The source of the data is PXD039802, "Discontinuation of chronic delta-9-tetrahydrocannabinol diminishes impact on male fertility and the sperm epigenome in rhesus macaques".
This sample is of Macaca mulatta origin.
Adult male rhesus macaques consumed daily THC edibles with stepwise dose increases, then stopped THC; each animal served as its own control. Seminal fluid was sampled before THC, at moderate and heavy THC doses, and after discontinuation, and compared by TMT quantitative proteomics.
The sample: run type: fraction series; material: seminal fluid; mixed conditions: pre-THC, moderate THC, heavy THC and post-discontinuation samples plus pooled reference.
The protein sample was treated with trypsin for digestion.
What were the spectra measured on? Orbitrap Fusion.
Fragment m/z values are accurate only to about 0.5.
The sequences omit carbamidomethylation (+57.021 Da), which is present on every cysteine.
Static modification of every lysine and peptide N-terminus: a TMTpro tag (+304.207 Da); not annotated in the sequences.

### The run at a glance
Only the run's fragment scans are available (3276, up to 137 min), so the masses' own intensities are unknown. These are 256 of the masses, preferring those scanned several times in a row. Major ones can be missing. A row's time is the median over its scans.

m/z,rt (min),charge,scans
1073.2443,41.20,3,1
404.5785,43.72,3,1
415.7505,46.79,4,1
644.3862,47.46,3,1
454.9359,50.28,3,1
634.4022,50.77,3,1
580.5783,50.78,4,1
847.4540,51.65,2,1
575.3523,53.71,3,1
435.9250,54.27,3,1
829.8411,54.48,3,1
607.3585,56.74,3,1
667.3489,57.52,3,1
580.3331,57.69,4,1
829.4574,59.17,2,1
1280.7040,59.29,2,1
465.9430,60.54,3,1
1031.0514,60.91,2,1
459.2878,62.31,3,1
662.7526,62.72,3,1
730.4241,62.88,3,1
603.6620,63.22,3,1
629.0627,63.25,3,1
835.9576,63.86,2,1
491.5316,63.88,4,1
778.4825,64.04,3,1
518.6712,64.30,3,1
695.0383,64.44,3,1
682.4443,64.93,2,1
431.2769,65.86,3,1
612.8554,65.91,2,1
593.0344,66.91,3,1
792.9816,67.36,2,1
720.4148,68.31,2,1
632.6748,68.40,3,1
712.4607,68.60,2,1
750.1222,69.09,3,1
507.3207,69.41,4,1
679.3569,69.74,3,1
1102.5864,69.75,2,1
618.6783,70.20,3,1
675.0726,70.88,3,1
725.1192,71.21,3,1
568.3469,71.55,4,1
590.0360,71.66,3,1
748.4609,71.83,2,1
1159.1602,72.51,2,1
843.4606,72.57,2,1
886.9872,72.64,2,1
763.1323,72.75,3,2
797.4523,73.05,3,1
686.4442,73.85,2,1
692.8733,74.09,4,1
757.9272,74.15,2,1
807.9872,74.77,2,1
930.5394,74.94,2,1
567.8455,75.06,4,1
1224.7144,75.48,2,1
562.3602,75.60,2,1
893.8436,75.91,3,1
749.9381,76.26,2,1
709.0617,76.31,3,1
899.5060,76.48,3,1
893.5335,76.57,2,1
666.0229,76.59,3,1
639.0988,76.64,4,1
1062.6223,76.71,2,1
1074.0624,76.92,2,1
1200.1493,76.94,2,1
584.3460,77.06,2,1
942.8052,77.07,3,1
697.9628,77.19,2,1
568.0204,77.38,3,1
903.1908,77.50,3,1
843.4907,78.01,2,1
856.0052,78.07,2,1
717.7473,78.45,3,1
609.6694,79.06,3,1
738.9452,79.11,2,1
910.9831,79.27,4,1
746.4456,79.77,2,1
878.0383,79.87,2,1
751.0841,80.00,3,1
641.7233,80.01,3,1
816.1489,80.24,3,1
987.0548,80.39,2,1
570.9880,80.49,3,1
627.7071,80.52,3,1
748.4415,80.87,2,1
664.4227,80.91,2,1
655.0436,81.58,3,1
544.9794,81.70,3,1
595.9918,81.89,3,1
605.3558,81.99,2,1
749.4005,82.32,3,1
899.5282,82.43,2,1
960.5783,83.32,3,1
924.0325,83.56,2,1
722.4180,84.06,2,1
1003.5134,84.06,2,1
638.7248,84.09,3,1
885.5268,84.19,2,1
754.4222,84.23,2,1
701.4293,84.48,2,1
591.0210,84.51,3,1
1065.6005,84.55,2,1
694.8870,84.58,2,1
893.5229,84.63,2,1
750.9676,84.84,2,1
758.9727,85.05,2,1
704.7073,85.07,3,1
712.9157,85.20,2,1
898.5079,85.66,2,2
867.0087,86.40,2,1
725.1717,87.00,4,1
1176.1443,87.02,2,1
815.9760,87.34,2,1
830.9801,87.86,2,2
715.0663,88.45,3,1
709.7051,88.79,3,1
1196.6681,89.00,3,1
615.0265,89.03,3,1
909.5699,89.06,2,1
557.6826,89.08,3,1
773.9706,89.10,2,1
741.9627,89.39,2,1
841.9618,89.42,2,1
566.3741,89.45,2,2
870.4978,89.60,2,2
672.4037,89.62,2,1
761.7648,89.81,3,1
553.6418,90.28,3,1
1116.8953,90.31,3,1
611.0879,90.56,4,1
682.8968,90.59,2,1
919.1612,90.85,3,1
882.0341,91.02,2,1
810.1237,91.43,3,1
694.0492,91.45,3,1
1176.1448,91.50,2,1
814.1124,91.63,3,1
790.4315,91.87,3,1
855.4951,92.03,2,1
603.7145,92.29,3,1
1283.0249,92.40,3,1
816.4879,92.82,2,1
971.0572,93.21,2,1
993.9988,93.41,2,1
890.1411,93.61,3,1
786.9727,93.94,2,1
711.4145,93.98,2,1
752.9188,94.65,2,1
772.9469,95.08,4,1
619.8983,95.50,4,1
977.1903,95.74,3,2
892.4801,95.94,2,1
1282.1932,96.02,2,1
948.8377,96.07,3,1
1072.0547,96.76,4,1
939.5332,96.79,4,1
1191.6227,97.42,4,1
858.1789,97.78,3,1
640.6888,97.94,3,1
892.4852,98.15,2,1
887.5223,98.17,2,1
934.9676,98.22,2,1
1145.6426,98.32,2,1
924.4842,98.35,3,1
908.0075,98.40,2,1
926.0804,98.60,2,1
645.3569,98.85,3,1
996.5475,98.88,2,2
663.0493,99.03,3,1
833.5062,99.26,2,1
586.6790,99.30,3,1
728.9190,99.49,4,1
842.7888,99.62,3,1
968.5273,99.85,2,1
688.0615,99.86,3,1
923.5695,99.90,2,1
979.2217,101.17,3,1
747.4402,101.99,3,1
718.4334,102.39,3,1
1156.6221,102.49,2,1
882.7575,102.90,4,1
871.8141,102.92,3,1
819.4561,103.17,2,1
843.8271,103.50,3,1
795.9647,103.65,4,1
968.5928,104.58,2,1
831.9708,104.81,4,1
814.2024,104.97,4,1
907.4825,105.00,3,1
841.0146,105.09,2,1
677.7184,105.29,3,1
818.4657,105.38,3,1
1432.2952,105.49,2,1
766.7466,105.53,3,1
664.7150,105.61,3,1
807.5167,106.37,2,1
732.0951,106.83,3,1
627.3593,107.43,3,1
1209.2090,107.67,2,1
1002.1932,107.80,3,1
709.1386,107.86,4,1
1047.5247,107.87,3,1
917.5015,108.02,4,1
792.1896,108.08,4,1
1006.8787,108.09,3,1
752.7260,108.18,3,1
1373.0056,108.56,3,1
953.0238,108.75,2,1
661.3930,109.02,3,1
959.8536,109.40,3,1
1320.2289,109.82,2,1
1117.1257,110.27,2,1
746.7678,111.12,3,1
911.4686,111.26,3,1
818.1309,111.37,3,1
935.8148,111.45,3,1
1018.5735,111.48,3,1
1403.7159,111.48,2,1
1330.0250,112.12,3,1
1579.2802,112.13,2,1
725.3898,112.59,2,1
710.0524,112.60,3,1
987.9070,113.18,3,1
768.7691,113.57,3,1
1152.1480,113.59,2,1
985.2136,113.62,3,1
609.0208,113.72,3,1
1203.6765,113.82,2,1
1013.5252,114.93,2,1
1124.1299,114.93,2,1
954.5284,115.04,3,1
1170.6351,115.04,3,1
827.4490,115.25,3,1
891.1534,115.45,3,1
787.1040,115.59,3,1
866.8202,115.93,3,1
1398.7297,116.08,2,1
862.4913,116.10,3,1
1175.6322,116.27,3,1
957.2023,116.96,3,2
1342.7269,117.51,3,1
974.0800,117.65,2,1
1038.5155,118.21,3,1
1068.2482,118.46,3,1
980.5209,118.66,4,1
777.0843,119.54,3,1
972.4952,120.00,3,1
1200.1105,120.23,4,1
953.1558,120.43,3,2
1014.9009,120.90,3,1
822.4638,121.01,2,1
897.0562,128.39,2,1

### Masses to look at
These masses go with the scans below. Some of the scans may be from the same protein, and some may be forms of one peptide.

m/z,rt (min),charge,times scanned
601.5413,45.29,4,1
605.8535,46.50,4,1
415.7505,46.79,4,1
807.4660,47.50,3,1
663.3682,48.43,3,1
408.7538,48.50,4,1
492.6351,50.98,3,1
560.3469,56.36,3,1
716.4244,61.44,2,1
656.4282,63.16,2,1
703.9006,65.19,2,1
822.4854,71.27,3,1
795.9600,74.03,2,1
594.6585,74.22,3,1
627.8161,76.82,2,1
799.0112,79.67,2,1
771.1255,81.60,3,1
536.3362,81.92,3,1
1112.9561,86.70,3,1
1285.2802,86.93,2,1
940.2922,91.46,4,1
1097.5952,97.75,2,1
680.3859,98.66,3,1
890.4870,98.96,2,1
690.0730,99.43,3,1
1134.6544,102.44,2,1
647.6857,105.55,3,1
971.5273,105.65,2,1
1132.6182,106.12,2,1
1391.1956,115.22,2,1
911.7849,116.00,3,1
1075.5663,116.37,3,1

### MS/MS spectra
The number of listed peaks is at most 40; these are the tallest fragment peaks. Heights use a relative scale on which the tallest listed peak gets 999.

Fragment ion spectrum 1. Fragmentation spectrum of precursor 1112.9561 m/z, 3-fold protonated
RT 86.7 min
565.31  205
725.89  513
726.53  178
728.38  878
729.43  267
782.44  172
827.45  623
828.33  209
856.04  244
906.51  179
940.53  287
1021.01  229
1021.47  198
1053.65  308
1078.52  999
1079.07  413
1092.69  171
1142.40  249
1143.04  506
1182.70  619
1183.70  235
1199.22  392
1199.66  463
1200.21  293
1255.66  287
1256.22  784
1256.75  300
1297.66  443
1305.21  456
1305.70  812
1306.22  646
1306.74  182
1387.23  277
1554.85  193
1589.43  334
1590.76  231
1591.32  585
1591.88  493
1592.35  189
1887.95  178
Ion assignments:
- y2 +NK, 565.31
- y3 +Y, 728.38
- y4 +V, 827.45
- y5 +L, 940.53
- y6 +L, 1053.65
- y7 +E, 1182.70
- b7²⁺, 725.89
- b8²⁺ +I, 782.44
- b9²⁺ +F, 856.04
- b10²⁺ +T, 906.51
- b12²⁺ +TQ, 1021.01
- b13²⁺ +N, 1078.52
- b14²⁺ +E, 1143.04
- b15²⁺ +L, 1199.22
- b16²⁺ +L, 1255.66
- b17²⁺ +V, 1305.70
- b18²⁺ or y18-H2O²⁺, 1387.23
- y3 isotope, 729.43
- y4 isotope, 828.33
- y7 isotope, 1183.70
Candidate: LQHGYKDIFTTQNELLVYNK
Estimated confidence: strong
Protein: Semenogelin-2 (SEMG2, Q95196)

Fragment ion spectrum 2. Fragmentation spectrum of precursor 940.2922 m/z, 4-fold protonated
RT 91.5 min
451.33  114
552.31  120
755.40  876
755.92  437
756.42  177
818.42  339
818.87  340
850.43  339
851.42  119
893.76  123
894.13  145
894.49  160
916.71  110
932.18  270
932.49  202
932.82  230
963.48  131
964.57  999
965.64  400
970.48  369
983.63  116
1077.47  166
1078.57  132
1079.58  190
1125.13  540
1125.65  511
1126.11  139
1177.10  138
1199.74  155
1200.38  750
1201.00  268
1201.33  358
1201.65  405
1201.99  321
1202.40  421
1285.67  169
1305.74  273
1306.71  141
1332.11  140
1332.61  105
Ion assignments:
- y1 +K, 451.33
- y2 +T, 552.31
- y6, 964.57
- y7 +N(deam), 1079.58
- y9 +PE, 1305.74
- y15²⁺, 1125.13
- y18³⁺ +INK, 970.48
- b5, 850.43
- b6 +I, 963.48
- b7 +N, 1077.47
- b8²⁺ +K, 755.40
- b14³⁺, 818.42
- b16³⁺ +PE, 894.13
- b17³⁺ or y17³⁺, 932.49
- b5 isotope, 851.42
- y6 isotope, 965.64
- b7 isotope, 1078.57
- y9 isotope, 1306.71
Candidate: EAVMDINKPGPLFKPEN(deam)GLLETK
Estimated confidence: strong
Protein: Vitamin K-dependent protein S (PROS1, Q28520)

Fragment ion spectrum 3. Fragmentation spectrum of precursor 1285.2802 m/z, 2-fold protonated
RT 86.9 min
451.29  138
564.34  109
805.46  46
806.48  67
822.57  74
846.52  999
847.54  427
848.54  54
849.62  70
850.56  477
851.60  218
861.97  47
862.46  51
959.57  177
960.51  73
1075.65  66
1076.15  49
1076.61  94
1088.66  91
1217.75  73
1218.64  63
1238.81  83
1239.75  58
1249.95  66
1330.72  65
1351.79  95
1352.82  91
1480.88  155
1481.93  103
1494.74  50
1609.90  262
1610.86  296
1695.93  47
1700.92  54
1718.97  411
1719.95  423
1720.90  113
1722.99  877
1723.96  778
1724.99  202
Ion assignments:
- y1 +K, 451.29
- y2 +L, 564.34
- y5 +PGQ, 846.52
- y6 +L, 959.57
- y7 +E, 1088.66
- y8 +E, 1217.75
- y9 +L, 1330.72
- y12 +PQY, 1718.97
- y13²⁺ +K, 1076.61
- b2 +LK, 850.56
- b4 +PQ, 1075.65
- b5 +Y, 1238.81
- b6 +L, 1351.79
- b7 +E, 1480.88
- b8 +E, 1609.90
- b8²⁺, 805.46
- b9 +L, 1722.99
- b9²⁺, 861.97
- y12-H2O, 1700.92
- a2, 822.57
- y5 isotope, 847.54
- b2 isotope, 851.60
- y6 isotope, 960.51
- y8 isotope, 1218.64
- b5 isotope, 1239.75
- b6 isotope, 1352.82
- b7 isotope, 1481.93
- b8 isotope, 1610.86
- y12 isotope, 1719.95
- b9 isotope, 1723.96
Candidate: LKPQYLEELPGQLK via the M+1 peak
Estimated confidence: very strong
Protein: glutathione transferase (GSTM3, A0A5F8ATQ8)

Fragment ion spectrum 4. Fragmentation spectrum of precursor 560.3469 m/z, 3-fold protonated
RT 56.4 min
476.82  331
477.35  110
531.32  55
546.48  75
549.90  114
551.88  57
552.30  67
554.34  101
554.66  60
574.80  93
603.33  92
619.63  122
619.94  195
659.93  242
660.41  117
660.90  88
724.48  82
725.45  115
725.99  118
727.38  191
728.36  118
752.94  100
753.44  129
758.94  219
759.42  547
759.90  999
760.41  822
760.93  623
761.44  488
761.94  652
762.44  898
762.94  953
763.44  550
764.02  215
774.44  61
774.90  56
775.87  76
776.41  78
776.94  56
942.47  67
Ion assignments:
- y4, 531.32
- y6 +PV, 727.38
- y8 +SQ, 942.47
- b3²⁺ +KSQ, 476.82
- b5²⁺ +PV, 574.80
- b6²⁺ +G, 603.33
- b7²⁺ +L, 659.93
- b8²⁺ +W, 753.44
- precursor-H2O³⁺, 554.34
- y6 isotope, 728.36
Candidate: KSQPVGLWR
Estimated confidence: strong
Protein: Zinc-alpha-2-glycoprotein (AZGP1, F6YWS9)

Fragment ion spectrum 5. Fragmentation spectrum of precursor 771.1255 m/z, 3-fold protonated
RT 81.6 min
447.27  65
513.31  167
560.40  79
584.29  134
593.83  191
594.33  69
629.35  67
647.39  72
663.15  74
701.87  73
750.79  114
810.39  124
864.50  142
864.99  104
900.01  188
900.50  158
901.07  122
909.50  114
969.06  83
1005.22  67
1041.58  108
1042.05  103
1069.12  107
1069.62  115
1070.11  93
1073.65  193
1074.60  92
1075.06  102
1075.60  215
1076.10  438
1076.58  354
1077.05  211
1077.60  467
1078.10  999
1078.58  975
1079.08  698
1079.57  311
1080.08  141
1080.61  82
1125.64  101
Ion assignments:
- y4, 513.31
- y5 +A, 584.29
- y7 +GK, 1073.65
- y8²⁺ +I, 593.83
- y10²⁺ +SE, 701.87
- y15²⁺, 969.06
- b2 +AA, 447.27
- b3 +L, 560.40
- b4 +S, 647.39
- b5 +Y, 810.39
- b6 +V, 909.50
- b8 +SE, 1125.64
- b11²⁺ +IGK, 864.50
- b12²⁺ +A, 900.01
- b14²⁺ +PL, 1005.22
- b15²⁺ +Q, 1069.62
- b4-H2O, 629.35
- y7 isotope, 1074.60
Candidate: AALSYVSEIGKAPLQR
Estimated confidence: very strong
Protein: BPI fold containing family B member 2 (BPIFB2, A0A5F7Z812)

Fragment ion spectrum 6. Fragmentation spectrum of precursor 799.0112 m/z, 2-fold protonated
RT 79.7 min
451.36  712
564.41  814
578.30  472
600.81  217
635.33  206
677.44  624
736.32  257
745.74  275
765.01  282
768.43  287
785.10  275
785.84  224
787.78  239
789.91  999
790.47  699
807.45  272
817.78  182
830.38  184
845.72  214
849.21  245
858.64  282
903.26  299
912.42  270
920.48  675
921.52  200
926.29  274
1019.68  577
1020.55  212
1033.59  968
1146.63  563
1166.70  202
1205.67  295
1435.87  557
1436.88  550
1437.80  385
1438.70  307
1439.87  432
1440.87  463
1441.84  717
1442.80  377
Ion assignments:
- y1 +K, 451.36
- y2 +L, 564.41
- y3 +L, 677.44
- y7, 1019.68
- y9 +SV, 1205.67
- b3 +SSV, 578.30
- b4 +G, 635.33
- b5 +T, 736.32
- b6 +A, 807.45
- b7 +L, 920.48
- b8 +L, 1033.59
- b9 +L, 1146.63
- precursor-H2O²⁺, 789.91
- b7 isotope, 921.52
- y7 isotope, 1020.55
Candidate: SSVGTALLLK
Estimated confidence: very strong
Protein: Transferrin receptor protein 1 (TFRC, F6UX47)

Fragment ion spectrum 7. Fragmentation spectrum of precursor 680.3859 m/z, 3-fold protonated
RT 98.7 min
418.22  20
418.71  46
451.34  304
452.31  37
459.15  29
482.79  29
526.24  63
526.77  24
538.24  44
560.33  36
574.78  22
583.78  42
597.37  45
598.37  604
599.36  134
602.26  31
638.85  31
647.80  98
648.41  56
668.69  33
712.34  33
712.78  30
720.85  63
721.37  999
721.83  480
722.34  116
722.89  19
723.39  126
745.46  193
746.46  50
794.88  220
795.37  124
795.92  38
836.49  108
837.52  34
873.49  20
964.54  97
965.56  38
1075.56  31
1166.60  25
Ion assignments:
- y1 +K, 451.34
- y2 +F, 598.37
- y3 +F, 745.46
- y4 +Q, 873.49
- y6 +SD, 1075.56
- y6²⁺, 538.24
- y7²⁺ +Q, 602.26
- b1 +I, 418.22
- b3 +AA, 560.33
- b4 +Y, 723.39
- b5 +I, 836.49
- b6 +Q, 964.54
- b6²⁺, 482.79
- b7²⁺ +S, 526.24
- b8 +D, 1166.60
- b8²⁺, 583.78
- b9²⁺ +Q, 647.80
- b10²⁺ +F, 721.37
- b11²⁺ +F, 794.88
- b8-H2O²⁺, 574.78
- b9-H2O²⁺, 638.85
- b10-H2O²⁺, 712.34
- y1 isotope, 452.31
- y2 isotope, 599.36
- y3 isotope, 746.46
- b5 isotope, 837.52
- b6 isotope, 965.56
Candidate: IAAYIQSDQFFK
Estimated confidence: very strong
Protein: glutathione transferase (GSTM3, A0A5F8ATQ8)

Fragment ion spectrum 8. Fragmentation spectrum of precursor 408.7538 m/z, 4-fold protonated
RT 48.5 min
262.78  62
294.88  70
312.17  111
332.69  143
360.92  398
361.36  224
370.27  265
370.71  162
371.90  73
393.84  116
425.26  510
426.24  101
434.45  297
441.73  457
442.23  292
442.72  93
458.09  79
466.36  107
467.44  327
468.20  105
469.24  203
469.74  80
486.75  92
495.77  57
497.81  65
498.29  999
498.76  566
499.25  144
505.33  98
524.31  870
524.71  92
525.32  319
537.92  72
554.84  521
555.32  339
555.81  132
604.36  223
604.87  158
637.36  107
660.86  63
Ion assignments:
- y2 +HR, 312.17
- y3 +I, 425.26
- y4 +V, 524.31
- y4²⁺, 262.78
- y5 +I, 637.36
- b4²⁺, 441.73
- b5²⁺ +L, 498.29
- b6²⁺ +I, 554.84
- b7²⁺ +V, 604.36
- b8²⁺ +I, 660.86
- y3 isotope, 426.24
Candidate: RHFHLIVIHR
Estimated confidence: very strong
Protein: Semenogelin-2 (SEMG2, Q95196)

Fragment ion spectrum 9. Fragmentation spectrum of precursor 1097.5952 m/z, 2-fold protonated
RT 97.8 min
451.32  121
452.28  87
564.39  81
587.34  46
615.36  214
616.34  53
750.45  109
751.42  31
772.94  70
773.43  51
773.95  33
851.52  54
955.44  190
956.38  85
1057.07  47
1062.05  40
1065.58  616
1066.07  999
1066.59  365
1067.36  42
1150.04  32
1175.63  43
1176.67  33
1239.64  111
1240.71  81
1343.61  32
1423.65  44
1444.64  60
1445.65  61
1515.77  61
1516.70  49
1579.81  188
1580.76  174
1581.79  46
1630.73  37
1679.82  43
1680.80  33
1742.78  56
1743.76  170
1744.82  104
Ion assignments:
- y1 +K, 451.32
- y2 +L, 564.39
- y3 +W, 750.45
- y4 +T, 851.52
- y7 +M(ox)QL, 1239.64
- y10 +PQD, 1579.81
- y11 +Y, 1742.78
- b1 +F, 452.28
- b2 +Y, 615.36
- b5 +PQD, 955.44
- b8 +M(ox)QL, 1343.61
- b9 +T, 1444.64
- b10 +W, 1630.73
- b11 +L, 1743.76
- a2, 587.34
- b2 isotope, 616.34
- y3 isotope, 751.42
- b5 isotope, 956.38
- y7 isotope, 1240.71
- b9 isotope, 1445.65
- y10 isotope, 1580.76
- b11 isotope, 1744.82
Candidate: FYPQDM(ox)QLTWLK
Estimated confidence: very strong
Protein: Ig-like domain-containing protein (LOC717432, A0A5F8A179)

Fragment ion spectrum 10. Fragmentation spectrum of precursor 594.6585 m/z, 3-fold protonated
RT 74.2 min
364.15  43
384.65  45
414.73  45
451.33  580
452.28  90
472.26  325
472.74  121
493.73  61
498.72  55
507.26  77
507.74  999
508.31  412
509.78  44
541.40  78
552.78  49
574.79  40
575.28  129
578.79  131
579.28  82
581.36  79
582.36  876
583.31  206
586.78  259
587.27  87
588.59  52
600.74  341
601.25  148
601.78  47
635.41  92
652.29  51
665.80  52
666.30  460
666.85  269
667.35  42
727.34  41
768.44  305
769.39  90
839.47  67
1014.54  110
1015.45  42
Ion assignments:
- y1 +K, 451.33
- y3 +MW, 768.44
- y3²⁺, 384.65
- y4 +A, 839.47
- y8²⁺, 665.80
- b3 +M(ox)SI, 652.29
- b5²⁺ +YQ, 472.26
- b6 +A, 1014.54
- b6²⁺, 507.74
- b6-H2O²⁺, 498.72
- y3 isotope, 769.39
- b6 isotope, 1015.45
Candidate: M(ox)SIYQAMWK
Estimated confidence: moderate
Runners-up: M(ox)SIYQAWMK [very weak]
Two adjacent residues could be the other way round.
Protein: Epiplakin (EGK_19348, G7N0A0), if the peptide is right

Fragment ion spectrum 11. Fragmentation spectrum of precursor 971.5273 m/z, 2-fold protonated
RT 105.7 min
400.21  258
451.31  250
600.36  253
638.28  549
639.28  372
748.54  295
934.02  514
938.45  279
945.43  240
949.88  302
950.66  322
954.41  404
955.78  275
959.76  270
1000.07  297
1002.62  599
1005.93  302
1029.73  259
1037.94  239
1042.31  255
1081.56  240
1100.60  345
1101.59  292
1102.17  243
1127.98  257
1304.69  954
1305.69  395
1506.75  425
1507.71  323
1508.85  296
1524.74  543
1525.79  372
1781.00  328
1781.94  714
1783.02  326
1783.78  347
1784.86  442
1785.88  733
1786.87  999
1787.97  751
Ion assignments:
- y3 +PQR, 400.21
- y5 +SI, 600.36
- y8 +ILQ(deam), 955.78
- y9 +S, 1042.31
- y11 +VY, 1304.69
- y13 +SD, 1506.75
- b3 +MSD, 638.28
- b7, 1100.60
- y8-NH3, 938.45
- b11-H2O, 1524.74
- b7 isotope, 1101.59
- y11 isotope, 1305.69
- y13 isotope, 1507.71
- b11-H2O isotope, 1525.79
Candidate: MSDVYSILQ(deam)SIPQR
Estimated confidence: weak
Protein: Exostosin-2 (EXT2, A0A5F8AQY0), if the peptide is right

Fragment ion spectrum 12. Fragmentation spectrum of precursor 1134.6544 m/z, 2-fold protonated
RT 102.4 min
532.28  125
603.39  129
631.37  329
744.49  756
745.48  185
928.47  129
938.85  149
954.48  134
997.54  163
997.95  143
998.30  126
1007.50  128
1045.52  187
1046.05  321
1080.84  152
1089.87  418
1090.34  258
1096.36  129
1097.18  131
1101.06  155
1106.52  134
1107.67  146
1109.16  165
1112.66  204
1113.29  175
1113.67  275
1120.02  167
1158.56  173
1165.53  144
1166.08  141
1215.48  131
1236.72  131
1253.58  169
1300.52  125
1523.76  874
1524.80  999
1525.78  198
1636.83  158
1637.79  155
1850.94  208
Ion assignments:
- y9, 928.47
- y11 +AI, 1112.66
- y16, 1523.76
- y17 +L, 1636.83
- b2 +IN, 532.28
- b3 +V, 631.37
- b4 +L, 744.49
- b6 +PL, 954.48
- a3, 603.39
- b4 isotope, 745.48
- y16 isotope, 1524.80
- y17 isotope, 1637.79
Candidate: INVLPLGSGAIAGNPLSVDR via the M+1 peak
Estimated confidence: strong
Protein: Argininosuccinate lyase (ASL, A0A5F7ZGB9)

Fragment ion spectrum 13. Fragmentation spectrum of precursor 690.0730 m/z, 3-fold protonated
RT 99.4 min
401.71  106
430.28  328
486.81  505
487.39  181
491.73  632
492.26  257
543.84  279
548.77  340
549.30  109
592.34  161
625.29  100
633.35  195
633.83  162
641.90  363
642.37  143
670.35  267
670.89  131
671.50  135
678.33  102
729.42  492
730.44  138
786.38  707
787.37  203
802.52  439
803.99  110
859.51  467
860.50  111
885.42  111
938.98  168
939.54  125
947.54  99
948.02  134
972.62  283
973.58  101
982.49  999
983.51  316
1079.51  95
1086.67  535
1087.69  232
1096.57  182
Ion assignments:
- y6, 729.42
- y7 +G, 786.38
- y8 +V, 885.42
- y9 +P, 982.49
- y9²⁺, 491.73
- y10 +N, 1096.57
- y10²⁺, 548.77
- y12²⁺ +GL, 633.83
- b5, 802.52
- b6 +G, 859.51
- b6²⁺, 430.28
- b7 +L, 972.62
- b7²⁺, 486.81
- b8 +N, 1086.67
- b8²⁺, 543.84
- b9²⁺ +P, 592.34
- b10²⁺ +V, 641.90
- b11²⁺ +G, 670.35
- b16²⁺, 948.02
- y10-NH3, 1079.51
- y6 isotope, 730.44
- y7 isotope, 787.37
- b6 isotope, 860.50
- b7 isotope, 973.58
- y9 isotope, 983.51
- b8 isotope, 1087.69
Candidate: LGTLIGLNPVGPESQIR
Estimated confidence: strong
Protein: BPI fold containing family B member 2 (BPIFB2, A0A5F7Z812)

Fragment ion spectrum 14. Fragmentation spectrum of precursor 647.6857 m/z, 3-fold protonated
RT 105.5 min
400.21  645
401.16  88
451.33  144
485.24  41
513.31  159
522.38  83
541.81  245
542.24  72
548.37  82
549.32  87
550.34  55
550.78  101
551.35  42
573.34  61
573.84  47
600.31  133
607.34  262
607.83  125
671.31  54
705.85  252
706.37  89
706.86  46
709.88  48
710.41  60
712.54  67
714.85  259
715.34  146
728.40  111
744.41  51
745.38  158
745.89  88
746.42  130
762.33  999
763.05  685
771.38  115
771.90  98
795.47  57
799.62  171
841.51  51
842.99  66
Ion assignments:
- y3 +PQR, 400.21
- y4 +I, 513.31
- y5 +S, 600.31
- y6 +Q, 728.40
- y7 +L, 841.51
- y12²⁺, 709.88
- b7²⁺, 550.78
- b8²⁺ +L, 607.34
- b9²⁺ +Q, 671.31
- b10²⁺ +S, 714.85
- b11²⁺ +I, 771.38
- b7-H2O²⁺, 541.81
- b11-H2O²⁺, 762.33
- y3 isotope, 401.16
Candidate: MSDVYSILQSIPQR
Estimated confidence: strong
Protein: Exostosin-2 (EXT2, A0A5F8AQY0)

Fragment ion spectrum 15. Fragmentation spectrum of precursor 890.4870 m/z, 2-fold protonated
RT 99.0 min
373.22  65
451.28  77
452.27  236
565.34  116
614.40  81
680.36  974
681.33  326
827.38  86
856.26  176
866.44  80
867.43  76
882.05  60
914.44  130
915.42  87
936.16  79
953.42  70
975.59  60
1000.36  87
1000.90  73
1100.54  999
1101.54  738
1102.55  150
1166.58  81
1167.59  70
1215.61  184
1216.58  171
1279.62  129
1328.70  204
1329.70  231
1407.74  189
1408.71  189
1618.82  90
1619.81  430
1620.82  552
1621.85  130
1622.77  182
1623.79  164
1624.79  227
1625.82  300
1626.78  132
Ion assignments:
- y3 +PTR, 373.22
- y5 +LQ, 614.40
- y8 +GGV, 827.38
- y9 +S, 914.44
- y10 +W, 1100.54
- y11 +D, 1215.61
- y12 +L, 1328.70
- b1 +F, 452.27
- b2 +L, 565.34
- b3 +D, 680.36
- b4 +W, 866.44
- b5 +S, 953.42
- b8 +GGV, 1166.58
- b9 +L, 1279.62
- b10 +Q, 1407.74
- b3 isotope, 681.33
- y9 isotope, 915.42
- y10 isotope, 1101.54
- b8 isotope, 1167.59
- y11 isotope, 1216.58
- b10 isotope, 1408.71
Candidate: FLDWSGGVLQPTR
Estimated confidence: very strong
Protein: BPI fold containing family B member 2 (BPIFB2, A0A5F7Z812)

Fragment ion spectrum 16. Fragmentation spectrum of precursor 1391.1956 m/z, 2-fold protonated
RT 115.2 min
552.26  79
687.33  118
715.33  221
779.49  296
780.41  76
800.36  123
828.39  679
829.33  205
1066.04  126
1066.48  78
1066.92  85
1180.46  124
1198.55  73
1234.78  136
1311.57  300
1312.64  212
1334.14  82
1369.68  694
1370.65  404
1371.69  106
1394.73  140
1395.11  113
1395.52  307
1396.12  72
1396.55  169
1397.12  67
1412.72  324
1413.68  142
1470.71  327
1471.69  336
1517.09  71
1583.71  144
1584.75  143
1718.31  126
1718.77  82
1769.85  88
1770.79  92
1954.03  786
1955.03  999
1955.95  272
Ion assignments:
- y7, 779.49
- y12, 1369.68
- y13 +T, 1470.71
- y14 +L, 1583.71
- y15 +W, 1769.85
- y17 +PS, 1954.03
- b2 +SC, 552.26
- b3 +Y, 715.33
- b4 +L, 828.39
- b7 +PSW, 1198.55
- b8 +L, 1311.57
- b9 +T, 1412.72
- b7-H2O, 1180.46
- b9-H2O, 1394.73
- a3, 687.33
- a4, 800.36
- y7 isotope, 780.41
- b4 isotope, 829.33
- b8 isotope, 1312.64
- y12 isotope, 1370.65
- b9 isotope, 1413.68
- y13 isotope, 1471.69
- y14 isotope, 1584.75
- y15 isotope, 1770.79
- y17 isotope, 1955.03
Candidate: SCYLPSWLTPQYSDASFLVSR
Estimated confidence: strong
Protein: Ovostatin homolog 2-like (LOC722305, F6TLI5)

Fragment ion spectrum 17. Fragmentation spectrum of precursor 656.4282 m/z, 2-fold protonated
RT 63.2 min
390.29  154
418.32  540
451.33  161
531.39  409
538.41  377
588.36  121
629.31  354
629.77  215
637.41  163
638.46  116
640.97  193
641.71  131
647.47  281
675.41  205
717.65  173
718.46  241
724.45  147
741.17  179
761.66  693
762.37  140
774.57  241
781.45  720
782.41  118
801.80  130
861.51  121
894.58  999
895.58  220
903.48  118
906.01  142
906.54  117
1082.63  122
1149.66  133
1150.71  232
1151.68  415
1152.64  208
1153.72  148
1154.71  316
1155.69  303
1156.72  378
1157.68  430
Ion assignments:
- y1 +K, 451.33
- y2 +S, 538.41
- y3 +V, 637.41
- y4 +S, 724.45
- y5 +G, 781.45
- y6 +I, 894.58
- b1 +I, 418.32
- b2 +I, 531.39
- b3 +G, 588.36
- b4 +S, 675.41
- b5 +V, 774.57
- b6 +S, 861.51
- a1, 390.29
- y5 isotope, 782.41
- y6 isotope, 895.58
Candidate: IIGSVSK
Estimated confidence: very strong
Protein: Amyloid beta precursor like protein 2 (APLP2, F7FJ69)

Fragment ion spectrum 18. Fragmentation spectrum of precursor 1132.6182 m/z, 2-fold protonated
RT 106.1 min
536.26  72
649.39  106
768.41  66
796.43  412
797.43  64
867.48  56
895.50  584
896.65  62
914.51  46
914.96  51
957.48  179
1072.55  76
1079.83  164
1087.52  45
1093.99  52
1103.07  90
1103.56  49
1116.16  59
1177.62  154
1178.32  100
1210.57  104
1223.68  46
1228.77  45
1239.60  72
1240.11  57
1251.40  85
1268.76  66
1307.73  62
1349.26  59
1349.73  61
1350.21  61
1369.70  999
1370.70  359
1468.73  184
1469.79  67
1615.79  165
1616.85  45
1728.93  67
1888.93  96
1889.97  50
Ion assignments:
- y8, 957.48
- y9 +D, 1072.55
- y12 +PSI, 1369.70
- y13 +V, 1468.73
- y14 +F, 1615.79
- y15 +L, 1728.93
- y16 +C, 1888.93
- b2 +AC, 536.26
- b3 +L, 649.39
- b4 +F, 796.43
- b5 +V, 895.50
- b9, 1307.73
- a4, 768.41
- a5, 867.48
- b4 isotope, 797.43
- b5 isotope, 896.65
- y12 isotope, 1370.70
- y13 isotope, 1469.79
- y16 isotope, 1889.97
Candidate: ACLFVPSIDVLNQNTLR
Estimated confidence: very strong
Protein: Exostosin-2 (EXT2, A0A5F8AQY0)

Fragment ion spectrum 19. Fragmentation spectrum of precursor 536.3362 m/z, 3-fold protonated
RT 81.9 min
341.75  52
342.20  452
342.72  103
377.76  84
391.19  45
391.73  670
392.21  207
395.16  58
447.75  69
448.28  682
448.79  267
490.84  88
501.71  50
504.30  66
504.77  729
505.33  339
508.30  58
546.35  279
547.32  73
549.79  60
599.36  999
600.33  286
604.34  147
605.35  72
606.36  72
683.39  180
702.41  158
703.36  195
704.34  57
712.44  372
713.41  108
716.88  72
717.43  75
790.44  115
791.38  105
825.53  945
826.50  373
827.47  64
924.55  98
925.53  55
Ion assignments:
- y5, 599.36
- y6 +L, 712.44
- y7 +L, 825.53
- y8 +V, 924.55
- b2 +LQ, 546.35
- b3 +H, 683.39
- b3²⁺, 342.20
- b4²⁺ +V, 391.73
- b5²⁺ +L, 448.28
- b6²⁺ +L, 504.77
- b10²⁺, 717.43
- b2 isotope, 547.32
- y5 isotope, 600.33
- y6 isotope, 713.41
- y7 isotope, 826.50
- y8 isotope, 925.53
Candidate: LQHVLLPVLDR
Estimated confidence: very strong
Protein: Complement factor D (CFD, F6YBP7)

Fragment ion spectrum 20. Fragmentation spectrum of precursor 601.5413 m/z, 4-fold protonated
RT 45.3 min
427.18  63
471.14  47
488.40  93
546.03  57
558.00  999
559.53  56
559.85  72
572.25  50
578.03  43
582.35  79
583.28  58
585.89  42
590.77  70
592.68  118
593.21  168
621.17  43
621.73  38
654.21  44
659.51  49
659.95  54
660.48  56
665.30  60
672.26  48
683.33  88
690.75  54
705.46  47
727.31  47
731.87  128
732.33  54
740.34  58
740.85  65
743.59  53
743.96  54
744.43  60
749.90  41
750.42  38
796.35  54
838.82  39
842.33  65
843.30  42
Ion assignments:
- y3 +HDR, 427.18
- y6 +AND, 727.31
- y7 +D, 842.33
- b4, 683.33
- b5 +I, 796.35
- b10²⁺, 731.87
- b10³⁺ or y12-NH3³⁺, 488.40
- y7 isotope, 843.30
Candidate: GSFSIQHTYHVDANDHDR
Estimated confidence: very strong
Protein: Semenogelin-2 (SEMG2, Q95196)

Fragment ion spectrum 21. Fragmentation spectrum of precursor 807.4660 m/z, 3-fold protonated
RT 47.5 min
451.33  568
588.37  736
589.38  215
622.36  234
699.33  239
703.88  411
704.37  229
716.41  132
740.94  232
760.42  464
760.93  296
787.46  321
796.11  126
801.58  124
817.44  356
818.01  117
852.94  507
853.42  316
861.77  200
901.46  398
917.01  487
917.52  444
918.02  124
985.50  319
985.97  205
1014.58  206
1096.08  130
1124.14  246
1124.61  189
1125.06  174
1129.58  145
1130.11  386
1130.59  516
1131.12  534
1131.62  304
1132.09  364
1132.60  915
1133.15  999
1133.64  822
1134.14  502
Ion assignments:
- y1 +K, 451.33
- y2 +H, 588.37
- y3 +Q, 716.41
- y4 +A, 787.46
- y5 +N, 901.46
- y6 +L, 1014.58
- b5²⁺, 622.36
- b6²⁺ +Y, 703.88
- b7²⁺ +L, 760.42
- b8²⁺ +N, 817.44
- b9²⁺ +A, 852.94
- b10²⁺ +Q, 917.01
- b11²⁺ +H, 985.50
- y3-NH3, 699.33
- precursor-H2O³⁺, 801.58
Candidate: KSQQYYLNAQHK
Estimated confidence: very strong
Protein: Semenogelin-2 (SEMG2, Q95196)

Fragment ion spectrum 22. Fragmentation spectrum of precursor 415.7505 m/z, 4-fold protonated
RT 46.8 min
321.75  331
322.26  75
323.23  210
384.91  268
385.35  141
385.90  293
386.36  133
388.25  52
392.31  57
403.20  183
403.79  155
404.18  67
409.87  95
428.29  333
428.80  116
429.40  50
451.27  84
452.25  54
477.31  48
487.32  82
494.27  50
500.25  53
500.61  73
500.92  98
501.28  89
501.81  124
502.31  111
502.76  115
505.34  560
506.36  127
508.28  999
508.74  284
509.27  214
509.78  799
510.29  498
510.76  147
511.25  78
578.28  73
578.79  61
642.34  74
Ion assignments:
- y1 +K, 451.27
- y2 +G, 508.28
- y5²⁺ +PLH, 428.29
- y6²⁺ +Y, 509.78
- y7²⁺ +H, 578.28
- b1 +S, 392.31
- b2 +L, 505.34
- b3 +H, 642.34
- b3²⁺, 321.75
- b4²⁺ +Y, 403.20
- b2-H2O, 487.32
- a2, 477.31
- b2 isotope, 506.36
Candidate: SLHYPLHGK
Estimated confidence: very strong
Protein: Ig-like domain-containing protein (LOC717432, A0A5F8A179)

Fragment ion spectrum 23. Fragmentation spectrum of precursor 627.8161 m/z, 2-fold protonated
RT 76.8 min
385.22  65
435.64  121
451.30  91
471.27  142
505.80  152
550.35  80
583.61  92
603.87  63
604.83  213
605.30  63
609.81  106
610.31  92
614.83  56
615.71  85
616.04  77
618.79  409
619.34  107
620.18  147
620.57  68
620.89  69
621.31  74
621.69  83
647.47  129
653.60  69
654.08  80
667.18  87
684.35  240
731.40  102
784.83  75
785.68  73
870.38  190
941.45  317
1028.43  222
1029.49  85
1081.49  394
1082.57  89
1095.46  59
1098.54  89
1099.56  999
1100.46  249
Ion assignments:
- y4, 385.22
- b3 +MTF, 684.35
- b4 +W, 870.38
- b5 +A, 941.45
- b6 +S, 1028.43
- b7 +A, 1099.56
- b7-H2O, 1081.49
- precursor-H2O²⁺, 618.79
- b6 isotope, 1029.49
- b7-H2O isotope, 1082.57
- b7 isotope, 1100.46
Candidate: MTFWASAH
Estimated confidence: very strong
Protein: Ig-like domain-containing protein (LOC717432, A0A5F8A179)

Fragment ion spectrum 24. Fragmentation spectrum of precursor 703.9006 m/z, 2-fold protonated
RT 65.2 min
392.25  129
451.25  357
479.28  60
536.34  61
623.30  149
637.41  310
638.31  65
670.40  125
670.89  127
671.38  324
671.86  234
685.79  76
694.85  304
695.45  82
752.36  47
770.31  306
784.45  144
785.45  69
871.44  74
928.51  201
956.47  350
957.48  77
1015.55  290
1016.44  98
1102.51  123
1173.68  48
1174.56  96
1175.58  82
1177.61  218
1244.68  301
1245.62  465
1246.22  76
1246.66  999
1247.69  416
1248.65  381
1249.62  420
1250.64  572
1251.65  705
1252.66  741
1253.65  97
Ion assignments:
- y2 +WK, 637.41
- y3 +F, 784.45
- y4 +S, 871.44
- y5 +G, 928.51
- y6 +S, 1015.55
- b1 +S, 392.25
- b2 +S, 479.28
- b3 +G, 536.34
- b4 +S, 623.30
- b5 +F, 770.31
- b6 +W, 956.47
- b5-H2O, 752.36
- a2 or y1, 451.25
- precursor-H2O²⁺, 694.85
- y2 isotope, 638.31
- y3 isotope, 785.45
- b6 isotope, 957.48
- y6 isotope, 1016.44
Candidate: SSGSFWK
Estimated confidence: very strong
Protein: Zinc-alpha-2-glycoprotein (AZGP1, F6YWS9)

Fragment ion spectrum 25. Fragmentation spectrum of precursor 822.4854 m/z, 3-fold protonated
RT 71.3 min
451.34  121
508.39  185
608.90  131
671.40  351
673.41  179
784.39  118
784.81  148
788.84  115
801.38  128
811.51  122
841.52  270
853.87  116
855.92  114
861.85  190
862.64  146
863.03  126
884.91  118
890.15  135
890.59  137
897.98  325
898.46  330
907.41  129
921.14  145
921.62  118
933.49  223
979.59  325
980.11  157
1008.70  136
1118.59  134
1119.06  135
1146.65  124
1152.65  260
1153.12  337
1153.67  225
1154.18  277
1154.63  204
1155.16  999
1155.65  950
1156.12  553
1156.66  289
Ion assignments:
- y1 +K, 451.34
- y2 +G, 508.39
- y3 +Y, 671.40
- y4 +I, 784.39
- y5²⁺ +K, 608.90
- y8²⁺ +TEE, 788.84
- b6, 890.59
- b10²⁺, 841.52
- b11²⁺ +I, 898.46
- b12²⁺ +Y, 979.59
- y12³⁺ or y6²⁺, 673.41
Candidate: GSISIQTEEKIYGK
Estimated confidence: very strong
Protein: Semenogelin-2 (SEMG2, Q95196)

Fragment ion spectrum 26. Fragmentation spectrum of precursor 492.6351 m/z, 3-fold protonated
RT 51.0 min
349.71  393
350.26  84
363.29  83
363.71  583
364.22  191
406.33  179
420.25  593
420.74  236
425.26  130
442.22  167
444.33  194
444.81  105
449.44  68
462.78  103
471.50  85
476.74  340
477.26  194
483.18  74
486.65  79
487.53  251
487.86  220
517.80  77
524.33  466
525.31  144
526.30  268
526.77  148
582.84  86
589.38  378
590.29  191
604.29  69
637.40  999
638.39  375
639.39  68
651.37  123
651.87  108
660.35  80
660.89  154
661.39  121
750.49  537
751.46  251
Relative to scan 8, the neutral mass is about 156.10 Da lighter. The peaks in common include that scan's y3, y4 and y5. Shifted by that mass, divided by the ion's charge: that scan's b4²⁺ to 363.71 (b3²⁺ here), b5²⁺ to 420.25 (b4²⁺ here), b6²⁺ to 476.74 (b5²⁺ here), b7²⁺ to 526.30 (b6²⁺ here), b8²⁺ to 582.84 (b7²⁺ here).
Ion assignments:
- y3 +IHR, 425.26
- y4 +V, 524.33
- y5 +I, 637.40
- y6 +L, 750.49
- y7²⁺ +H, 444.33
- b1 +H, 442.22
- b2 +F, 589.38
- b3²⁺ +H, 363.71
- b4²⁺ +L, 420.25
- b5²⁺ +I, 476.74
- b6²⁺ +V, 526.30
- b7²⁺ +I, 582.84
- b8²⁺ +H, 651.37
- precursor-H2O³⁺, 486.65
- y4 isotope, 525.31
- b2 isotope, 590.29
- y5 isotope, 638.39
- y6 isotope, 751.46
Candidate: HFHLIVIHR
Estimated confidence: very strong
Protein: Semenogelin-2 (SEMG2, Q95196)

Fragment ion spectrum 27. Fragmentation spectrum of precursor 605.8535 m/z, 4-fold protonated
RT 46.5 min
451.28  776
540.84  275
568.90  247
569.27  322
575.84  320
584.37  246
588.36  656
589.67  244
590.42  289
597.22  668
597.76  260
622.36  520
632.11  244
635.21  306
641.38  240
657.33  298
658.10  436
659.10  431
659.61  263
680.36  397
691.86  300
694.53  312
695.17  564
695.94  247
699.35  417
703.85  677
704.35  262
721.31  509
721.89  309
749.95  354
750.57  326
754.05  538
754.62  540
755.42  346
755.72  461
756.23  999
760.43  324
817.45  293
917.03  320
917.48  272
The same neutral mass as scan 21, in a different charge state. The peaks in common include that scan's b5²⁺, b6²⁺, b7²⁺, b8²⁺, b10²⁺, y1 and y2.
Ion assignments:
- y1 +K, 451.28
- y2 +H, 588.36
- y7²⁺, 589.67
- b4²⁺, 540.84
- b5²⁺ +Y, 622.36
- b6²⁺ +Y, 703.85
- b7²⁺ +L, 760.43
- b8²⁺ +N, 817.45
- b10²⁺ +AQ, 917.03
Candidate: KSQQYYLNAQHK
Estimated confidence: very strong
Protein: Semenogelin-2 (SEMG2, Q95196)

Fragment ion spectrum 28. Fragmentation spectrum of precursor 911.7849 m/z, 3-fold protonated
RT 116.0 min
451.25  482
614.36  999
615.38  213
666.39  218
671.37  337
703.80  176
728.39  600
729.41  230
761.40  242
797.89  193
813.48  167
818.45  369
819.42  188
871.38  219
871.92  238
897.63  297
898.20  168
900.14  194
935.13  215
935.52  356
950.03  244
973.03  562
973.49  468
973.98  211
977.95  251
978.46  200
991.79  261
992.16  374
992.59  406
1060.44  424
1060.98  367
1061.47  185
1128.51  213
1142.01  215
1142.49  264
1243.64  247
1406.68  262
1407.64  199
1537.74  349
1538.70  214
Ion assignments:
- y1 +K, 451.25
- y2 +Y, 614.36
- y3 +F, 761.40
- y4 +G, 818.45
- y6 +SS, 992.59
- b3 +TFI, 666.39
- b4 +F, 813.48
- b7 +SDL, 1128.51
- b8 +D, 1243.64
- b9 +Y, 1406.68
- b9²⁺, 703.80
- b10 +M, 1537.74
- b11²⁺ +G, 797.89
- b12²⁺ +M(ox), 871.38
- b16²⁺, 1060.44
- b17²⁺ +Y, 1142.49
- b15-H2O²⁺, 977.95
- y2 isotope, 615.38
- y4 isotope, 819.42
- b9 isotope, 1407.64
- b10 isotope, 1538.70
Candidate: TFIFSDLDYMGM(ox)SSGFYK
Estimated confidence: very strong
Protein: Tryptophan--tRNA ligase, cytoplasmic (WARS1, F6QVM3)

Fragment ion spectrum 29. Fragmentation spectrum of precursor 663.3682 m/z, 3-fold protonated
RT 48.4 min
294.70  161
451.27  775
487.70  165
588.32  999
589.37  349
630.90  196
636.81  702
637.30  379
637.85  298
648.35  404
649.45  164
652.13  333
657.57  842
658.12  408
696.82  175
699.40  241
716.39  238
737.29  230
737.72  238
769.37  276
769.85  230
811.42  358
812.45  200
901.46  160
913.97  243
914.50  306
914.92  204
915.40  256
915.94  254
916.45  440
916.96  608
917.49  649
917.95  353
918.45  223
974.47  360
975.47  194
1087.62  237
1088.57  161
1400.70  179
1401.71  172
Compared with scan 21, this peptide measures about 432.29 Da lighter. Shared peaks include scan 21's y1, y2, y3 and y5. Moved by the same mass, divided by the ion's charge: that scan's b6²⁺ to 487.70 (b5²⁺ here), b9²⁺ to 636.81 (b8²⁺ here), b11²⁺ to 769.37 (b10²⁺ here).
Ion assignments:
- y1 +K, 451.27
- y2 +H, 588.32
- y2²⁺, 294.70
- y3 +Q, 716.39
- y5 +NA, 901.46
- b3 +SQQ, 648.35
- b4 +Y, 811.42
- b5 +Y, 974.47
- b5²⁺, 487.70
- b6 +L, 1087.62
- b8²⁺ +NA, 636.81
- b9 +Q, 1400.70
- b10²⁺ +H, 769.37
- y3-NH3, 699.40
- precursor-H2O³⁺, 657.57
- b3 isotope, 649.45
- b4 isotope, 812.45
- b5 isotope, 975.47
- b6 isotope, 1088.57
- b9 isotope, 1401.71
Candidate: SQQYYLNAQHK
Estimated confidence: very strong
Protein: Semenogelin-2 (SEMG2, Q95196)

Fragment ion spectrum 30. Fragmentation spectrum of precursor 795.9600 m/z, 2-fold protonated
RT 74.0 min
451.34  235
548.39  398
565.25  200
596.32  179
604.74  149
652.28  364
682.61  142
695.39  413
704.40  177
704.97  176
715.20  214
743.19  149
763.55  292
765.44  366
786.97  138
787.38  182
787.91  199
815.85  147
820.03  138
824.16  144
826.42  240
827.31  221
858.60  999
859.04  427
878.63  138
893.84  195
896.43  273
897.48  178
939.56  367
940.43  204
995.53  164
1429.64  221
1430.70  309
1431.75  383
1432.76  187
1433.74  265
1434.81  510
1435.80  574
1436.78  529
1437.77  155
Ion assignments:
- y1 +K, 451.34
- y2 +N, 565.25
- y3 +S, 652.28
- y4 +L, 765.44
- y5 +M, 896.43
- y6 +V, 995.53
- b3 +SGF, 596.32
- b4 +V, 695.39
- b5 +M, 826.42
- b6 +L, 939.56
- precursor-H2O²⁺, 786.97
- y5 isotope, 897.48
- b6 isotope, 940.43
Candidate: SGFVMLSNK
Estimated confidence: very strong
Protein: Vitamin K-dependent protein S (PROS1, Q28520)

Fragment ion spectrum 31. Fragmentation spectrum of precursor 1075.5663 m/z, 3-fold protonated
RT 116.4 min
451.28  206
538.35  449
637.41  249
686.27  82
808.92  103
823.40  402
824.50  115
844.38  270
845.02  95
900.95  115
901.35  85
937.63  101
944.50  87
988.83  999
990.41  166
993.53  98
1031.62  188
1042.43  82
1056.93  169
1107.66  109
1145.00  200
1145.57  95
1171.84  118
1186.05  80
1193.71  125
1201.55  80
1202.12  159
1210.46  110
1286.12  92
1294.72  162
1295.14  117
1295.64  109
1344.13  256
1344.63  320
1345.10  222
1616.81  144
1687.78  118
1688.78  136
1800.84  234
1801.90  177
Ion assignments:
- y1 +K, 451.28
- y2 +S, 538.35
- y3 +V, 637.41
- y4 +W, 823.40
- y6 +GL, 993.53
- y7 +N, 1107.66
- y16²⁺, 1056.93
- b3 +MYS, 686.27
- b11, 1616.81
- b11²⁺, 808.92
- b12 +A, 1687.78
- b12²⁺, 844.38
- b13 +L, 1800.84
- b13²⁺, 900.95
- b14²⁺ +S, 944.50
- b18²⁺, 1145.00
- b19²⁺ +L, 1201.55
- b20²⁺ +W, 1294.72
- b21²⁺ +V, 1344.63
- b8-NH3, 1210.46
- b20-H2O²⁺ or b20-NH3²⁺, 1286.12
- y4 isotope, 824.50
- b12 isotope, 1688.78
- b13 isotope, 1801.90
Candidate: MYSPQNSDYLLALSTENGLWVSK
Estimated confidence: very strong
Protein: Sortilin (SORT1, A0A1D5QVV8)

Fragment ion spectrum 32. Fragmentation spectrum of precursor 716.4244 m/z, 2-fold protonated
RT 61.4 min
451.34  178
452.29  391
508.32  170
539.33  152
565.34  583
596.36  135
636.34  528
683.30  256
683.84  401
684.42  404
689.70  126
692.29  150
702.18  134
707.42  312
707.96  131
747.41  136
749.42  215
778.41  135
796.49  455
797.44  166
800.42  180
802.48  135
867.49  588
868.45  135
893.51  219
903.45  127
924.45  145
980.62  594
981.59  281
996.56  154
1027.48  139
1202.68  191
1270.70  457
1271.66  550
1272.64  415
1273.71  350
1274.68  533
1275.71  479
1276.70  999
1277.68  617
Ion assignments:
- y1 +K, 451.34
- y2 +G, 508.32
- y3 +G, 565.34
- y4 +A, 636.34
- y5 +L, 749.42
- y7 +GS, 893.51
- y8 +S, 980.62
- b1 +F, 452.29
- b2 +S, 539.33
- b3 +G, 596.36
- b4 +S, 683.30
- b5 +L, 796.49
- b6 +A, 867.49
- b7 +G, 924.45
- b5-H2O, 778.41
- precursor-H2O²⁺, 707.42
- b5 isotope, 797.44
- b6 isotope, 868.45
Candidate: FSGSLAGGK
Estimated confidence: very strong
Protein: a variant or close relative of IGLV7-88*01 (IGLV7-88, A0AA48PAG9)

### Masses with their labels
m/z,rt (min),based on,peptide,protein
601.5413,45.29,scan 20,GSFSIQHTYHVDANDHDR,SEMG2
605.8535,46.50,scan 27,KSQQYYLNAQHK,SEMG2
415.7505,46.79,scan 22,SLHYPLHGK,Ig-like domain-containing protein (A0A5F8A179)
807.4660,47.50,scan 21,KSQQYYLNAQHK,SEMG2
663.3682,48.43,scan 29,SQQYYLNAQHK,SEMG2
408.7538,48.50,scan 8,RHFHLIVIHR,SEMG2
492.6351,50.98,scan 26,HFHLIVIHR,SEMG2
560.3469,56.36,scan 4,KSQPVGLWR,AZGP1
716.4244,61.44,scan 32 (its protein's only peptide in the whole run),FSGSLAGGK,a variant or close relative of IGLV7-88 (rests on one peptide)
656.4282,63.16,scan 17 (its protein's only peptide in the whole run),IIGSVSK,APLP2 (rests on one peptide)
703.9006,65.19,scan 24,SSGSFWK,AZGP1
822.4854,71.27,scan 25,GSISIQTEEKIYGK,SEMG2
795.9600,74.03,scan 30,SGFVMLSNK,PROS1
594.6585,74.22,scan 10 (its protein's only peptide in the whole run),M(ox)SIYQAMWK (uncertain),"Epiplakin (G7N0A0), if the peptide is right (rests on one peptide)"
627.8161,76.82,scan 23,MTFWASAH,Ig-like domain-containing protein (A0A5F8A179)
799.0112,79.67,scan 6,SSVGTALLLK,TFRC
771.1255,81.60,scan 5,AALSYVSEIGKAPLQR,BPIFB2
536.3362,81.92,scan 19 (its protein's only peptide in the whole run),LQHVLLPVLDR,CFD (rests on one peptide)
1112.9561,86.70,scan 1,LQHGYKDIFTTQNELLVYNK,SEMG2
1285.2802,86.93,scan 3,LKPQYLEELPGQLK via the M+1 peak,GSTM3
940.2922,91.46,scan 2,EAVMDINKPGPLFKPEN(deam)GLLETK,PROS1
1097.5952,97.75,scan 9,FYPQDM(ox)QLTWLK,Ig-like domain-containing protein (A0A5F8A179)
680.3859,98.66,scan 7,IAAYIQSDQFFK,GSTM3
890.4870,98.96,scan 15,FLDWSGGVLQPTR,BPIFB2
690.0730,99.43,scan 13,LGTLIGLNPVGPESQIR,BPIFB2
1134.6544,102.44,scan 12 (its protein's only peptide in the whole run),INVLPLGSGAIAGNPLSVDR via the M+1 peak,ASL (rests on one peptide)
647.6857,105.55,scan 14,MSDVYSILQSIPQR,EXT2
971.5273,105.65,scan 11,MSDVYSILQ(deam)SIPQR (only a guess),"EXT2, if the peptide is right"
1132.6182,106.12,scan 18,ACLFVPSIDVLNQNTLR,EXT2
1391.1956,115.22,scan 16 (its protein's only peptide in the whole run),SCYLPSWLTPQYSDASFLVSR,Ovostatin homolog 2-like (F6TLI5) (rests on one peptide)
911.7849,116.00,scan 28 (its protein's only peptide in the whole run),TFIFSDLDYMGM(ox)SSGFYK,WARS1 (rests on one peptide)
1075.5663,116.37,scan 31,MYSPQNSDYLLALSTENGLWVSK,SORT1

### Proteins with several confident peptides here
- Scans 1, 8, 20, 21, 25, 26, 27 and 29: 7 peptides of Semenogelin-2 (SEMG2, Q95196). These scans cover residues 61-78, 81-92, 121-130, 250-269 and 316-329 of its 706 residues.
- Scans 2 and 30: 2 peptides of Vitamin K-dependent protein S (PROS1, Q28520). These scans cover residues 161-169 and 375-397 of its 649 residues.
- Scans 3 and 7: 2 peptides of glutathione transferase (GSTM3, A0A5F8ATQ8). These scans cover residues 336-349 and 407-418 of its 434 residues.
- Scans 4 and 24: 2 peptides of Zinc-alpha-2-glycoprotein (AZGP1, F6YWS9). These scans cover residues 67-75 and 130-136 of its 322 residues.
- Scans 5, 13 and 15: 3 peptides of BPI fold containing family B member 2 (BPIFB2, A0A5F7Z812). These scans cover residues 32-47, 56-68 and 188-204 of its 458 residues.
- Scans 9, 22 and 23: 3 peptides of Ig-like domain-containing protein (LOC717432, A0A5F8A179). These scans cover residues 345-353, 387-398 and 454-461 of its 467 residues.
- Scans 14 and 18: 2 peptides of Exostosin-2 (EXT2, A0A5F8AQY0). These scans cover residues 289-305 and 509-522 of its 857 residues. Scan 11 may belong here too.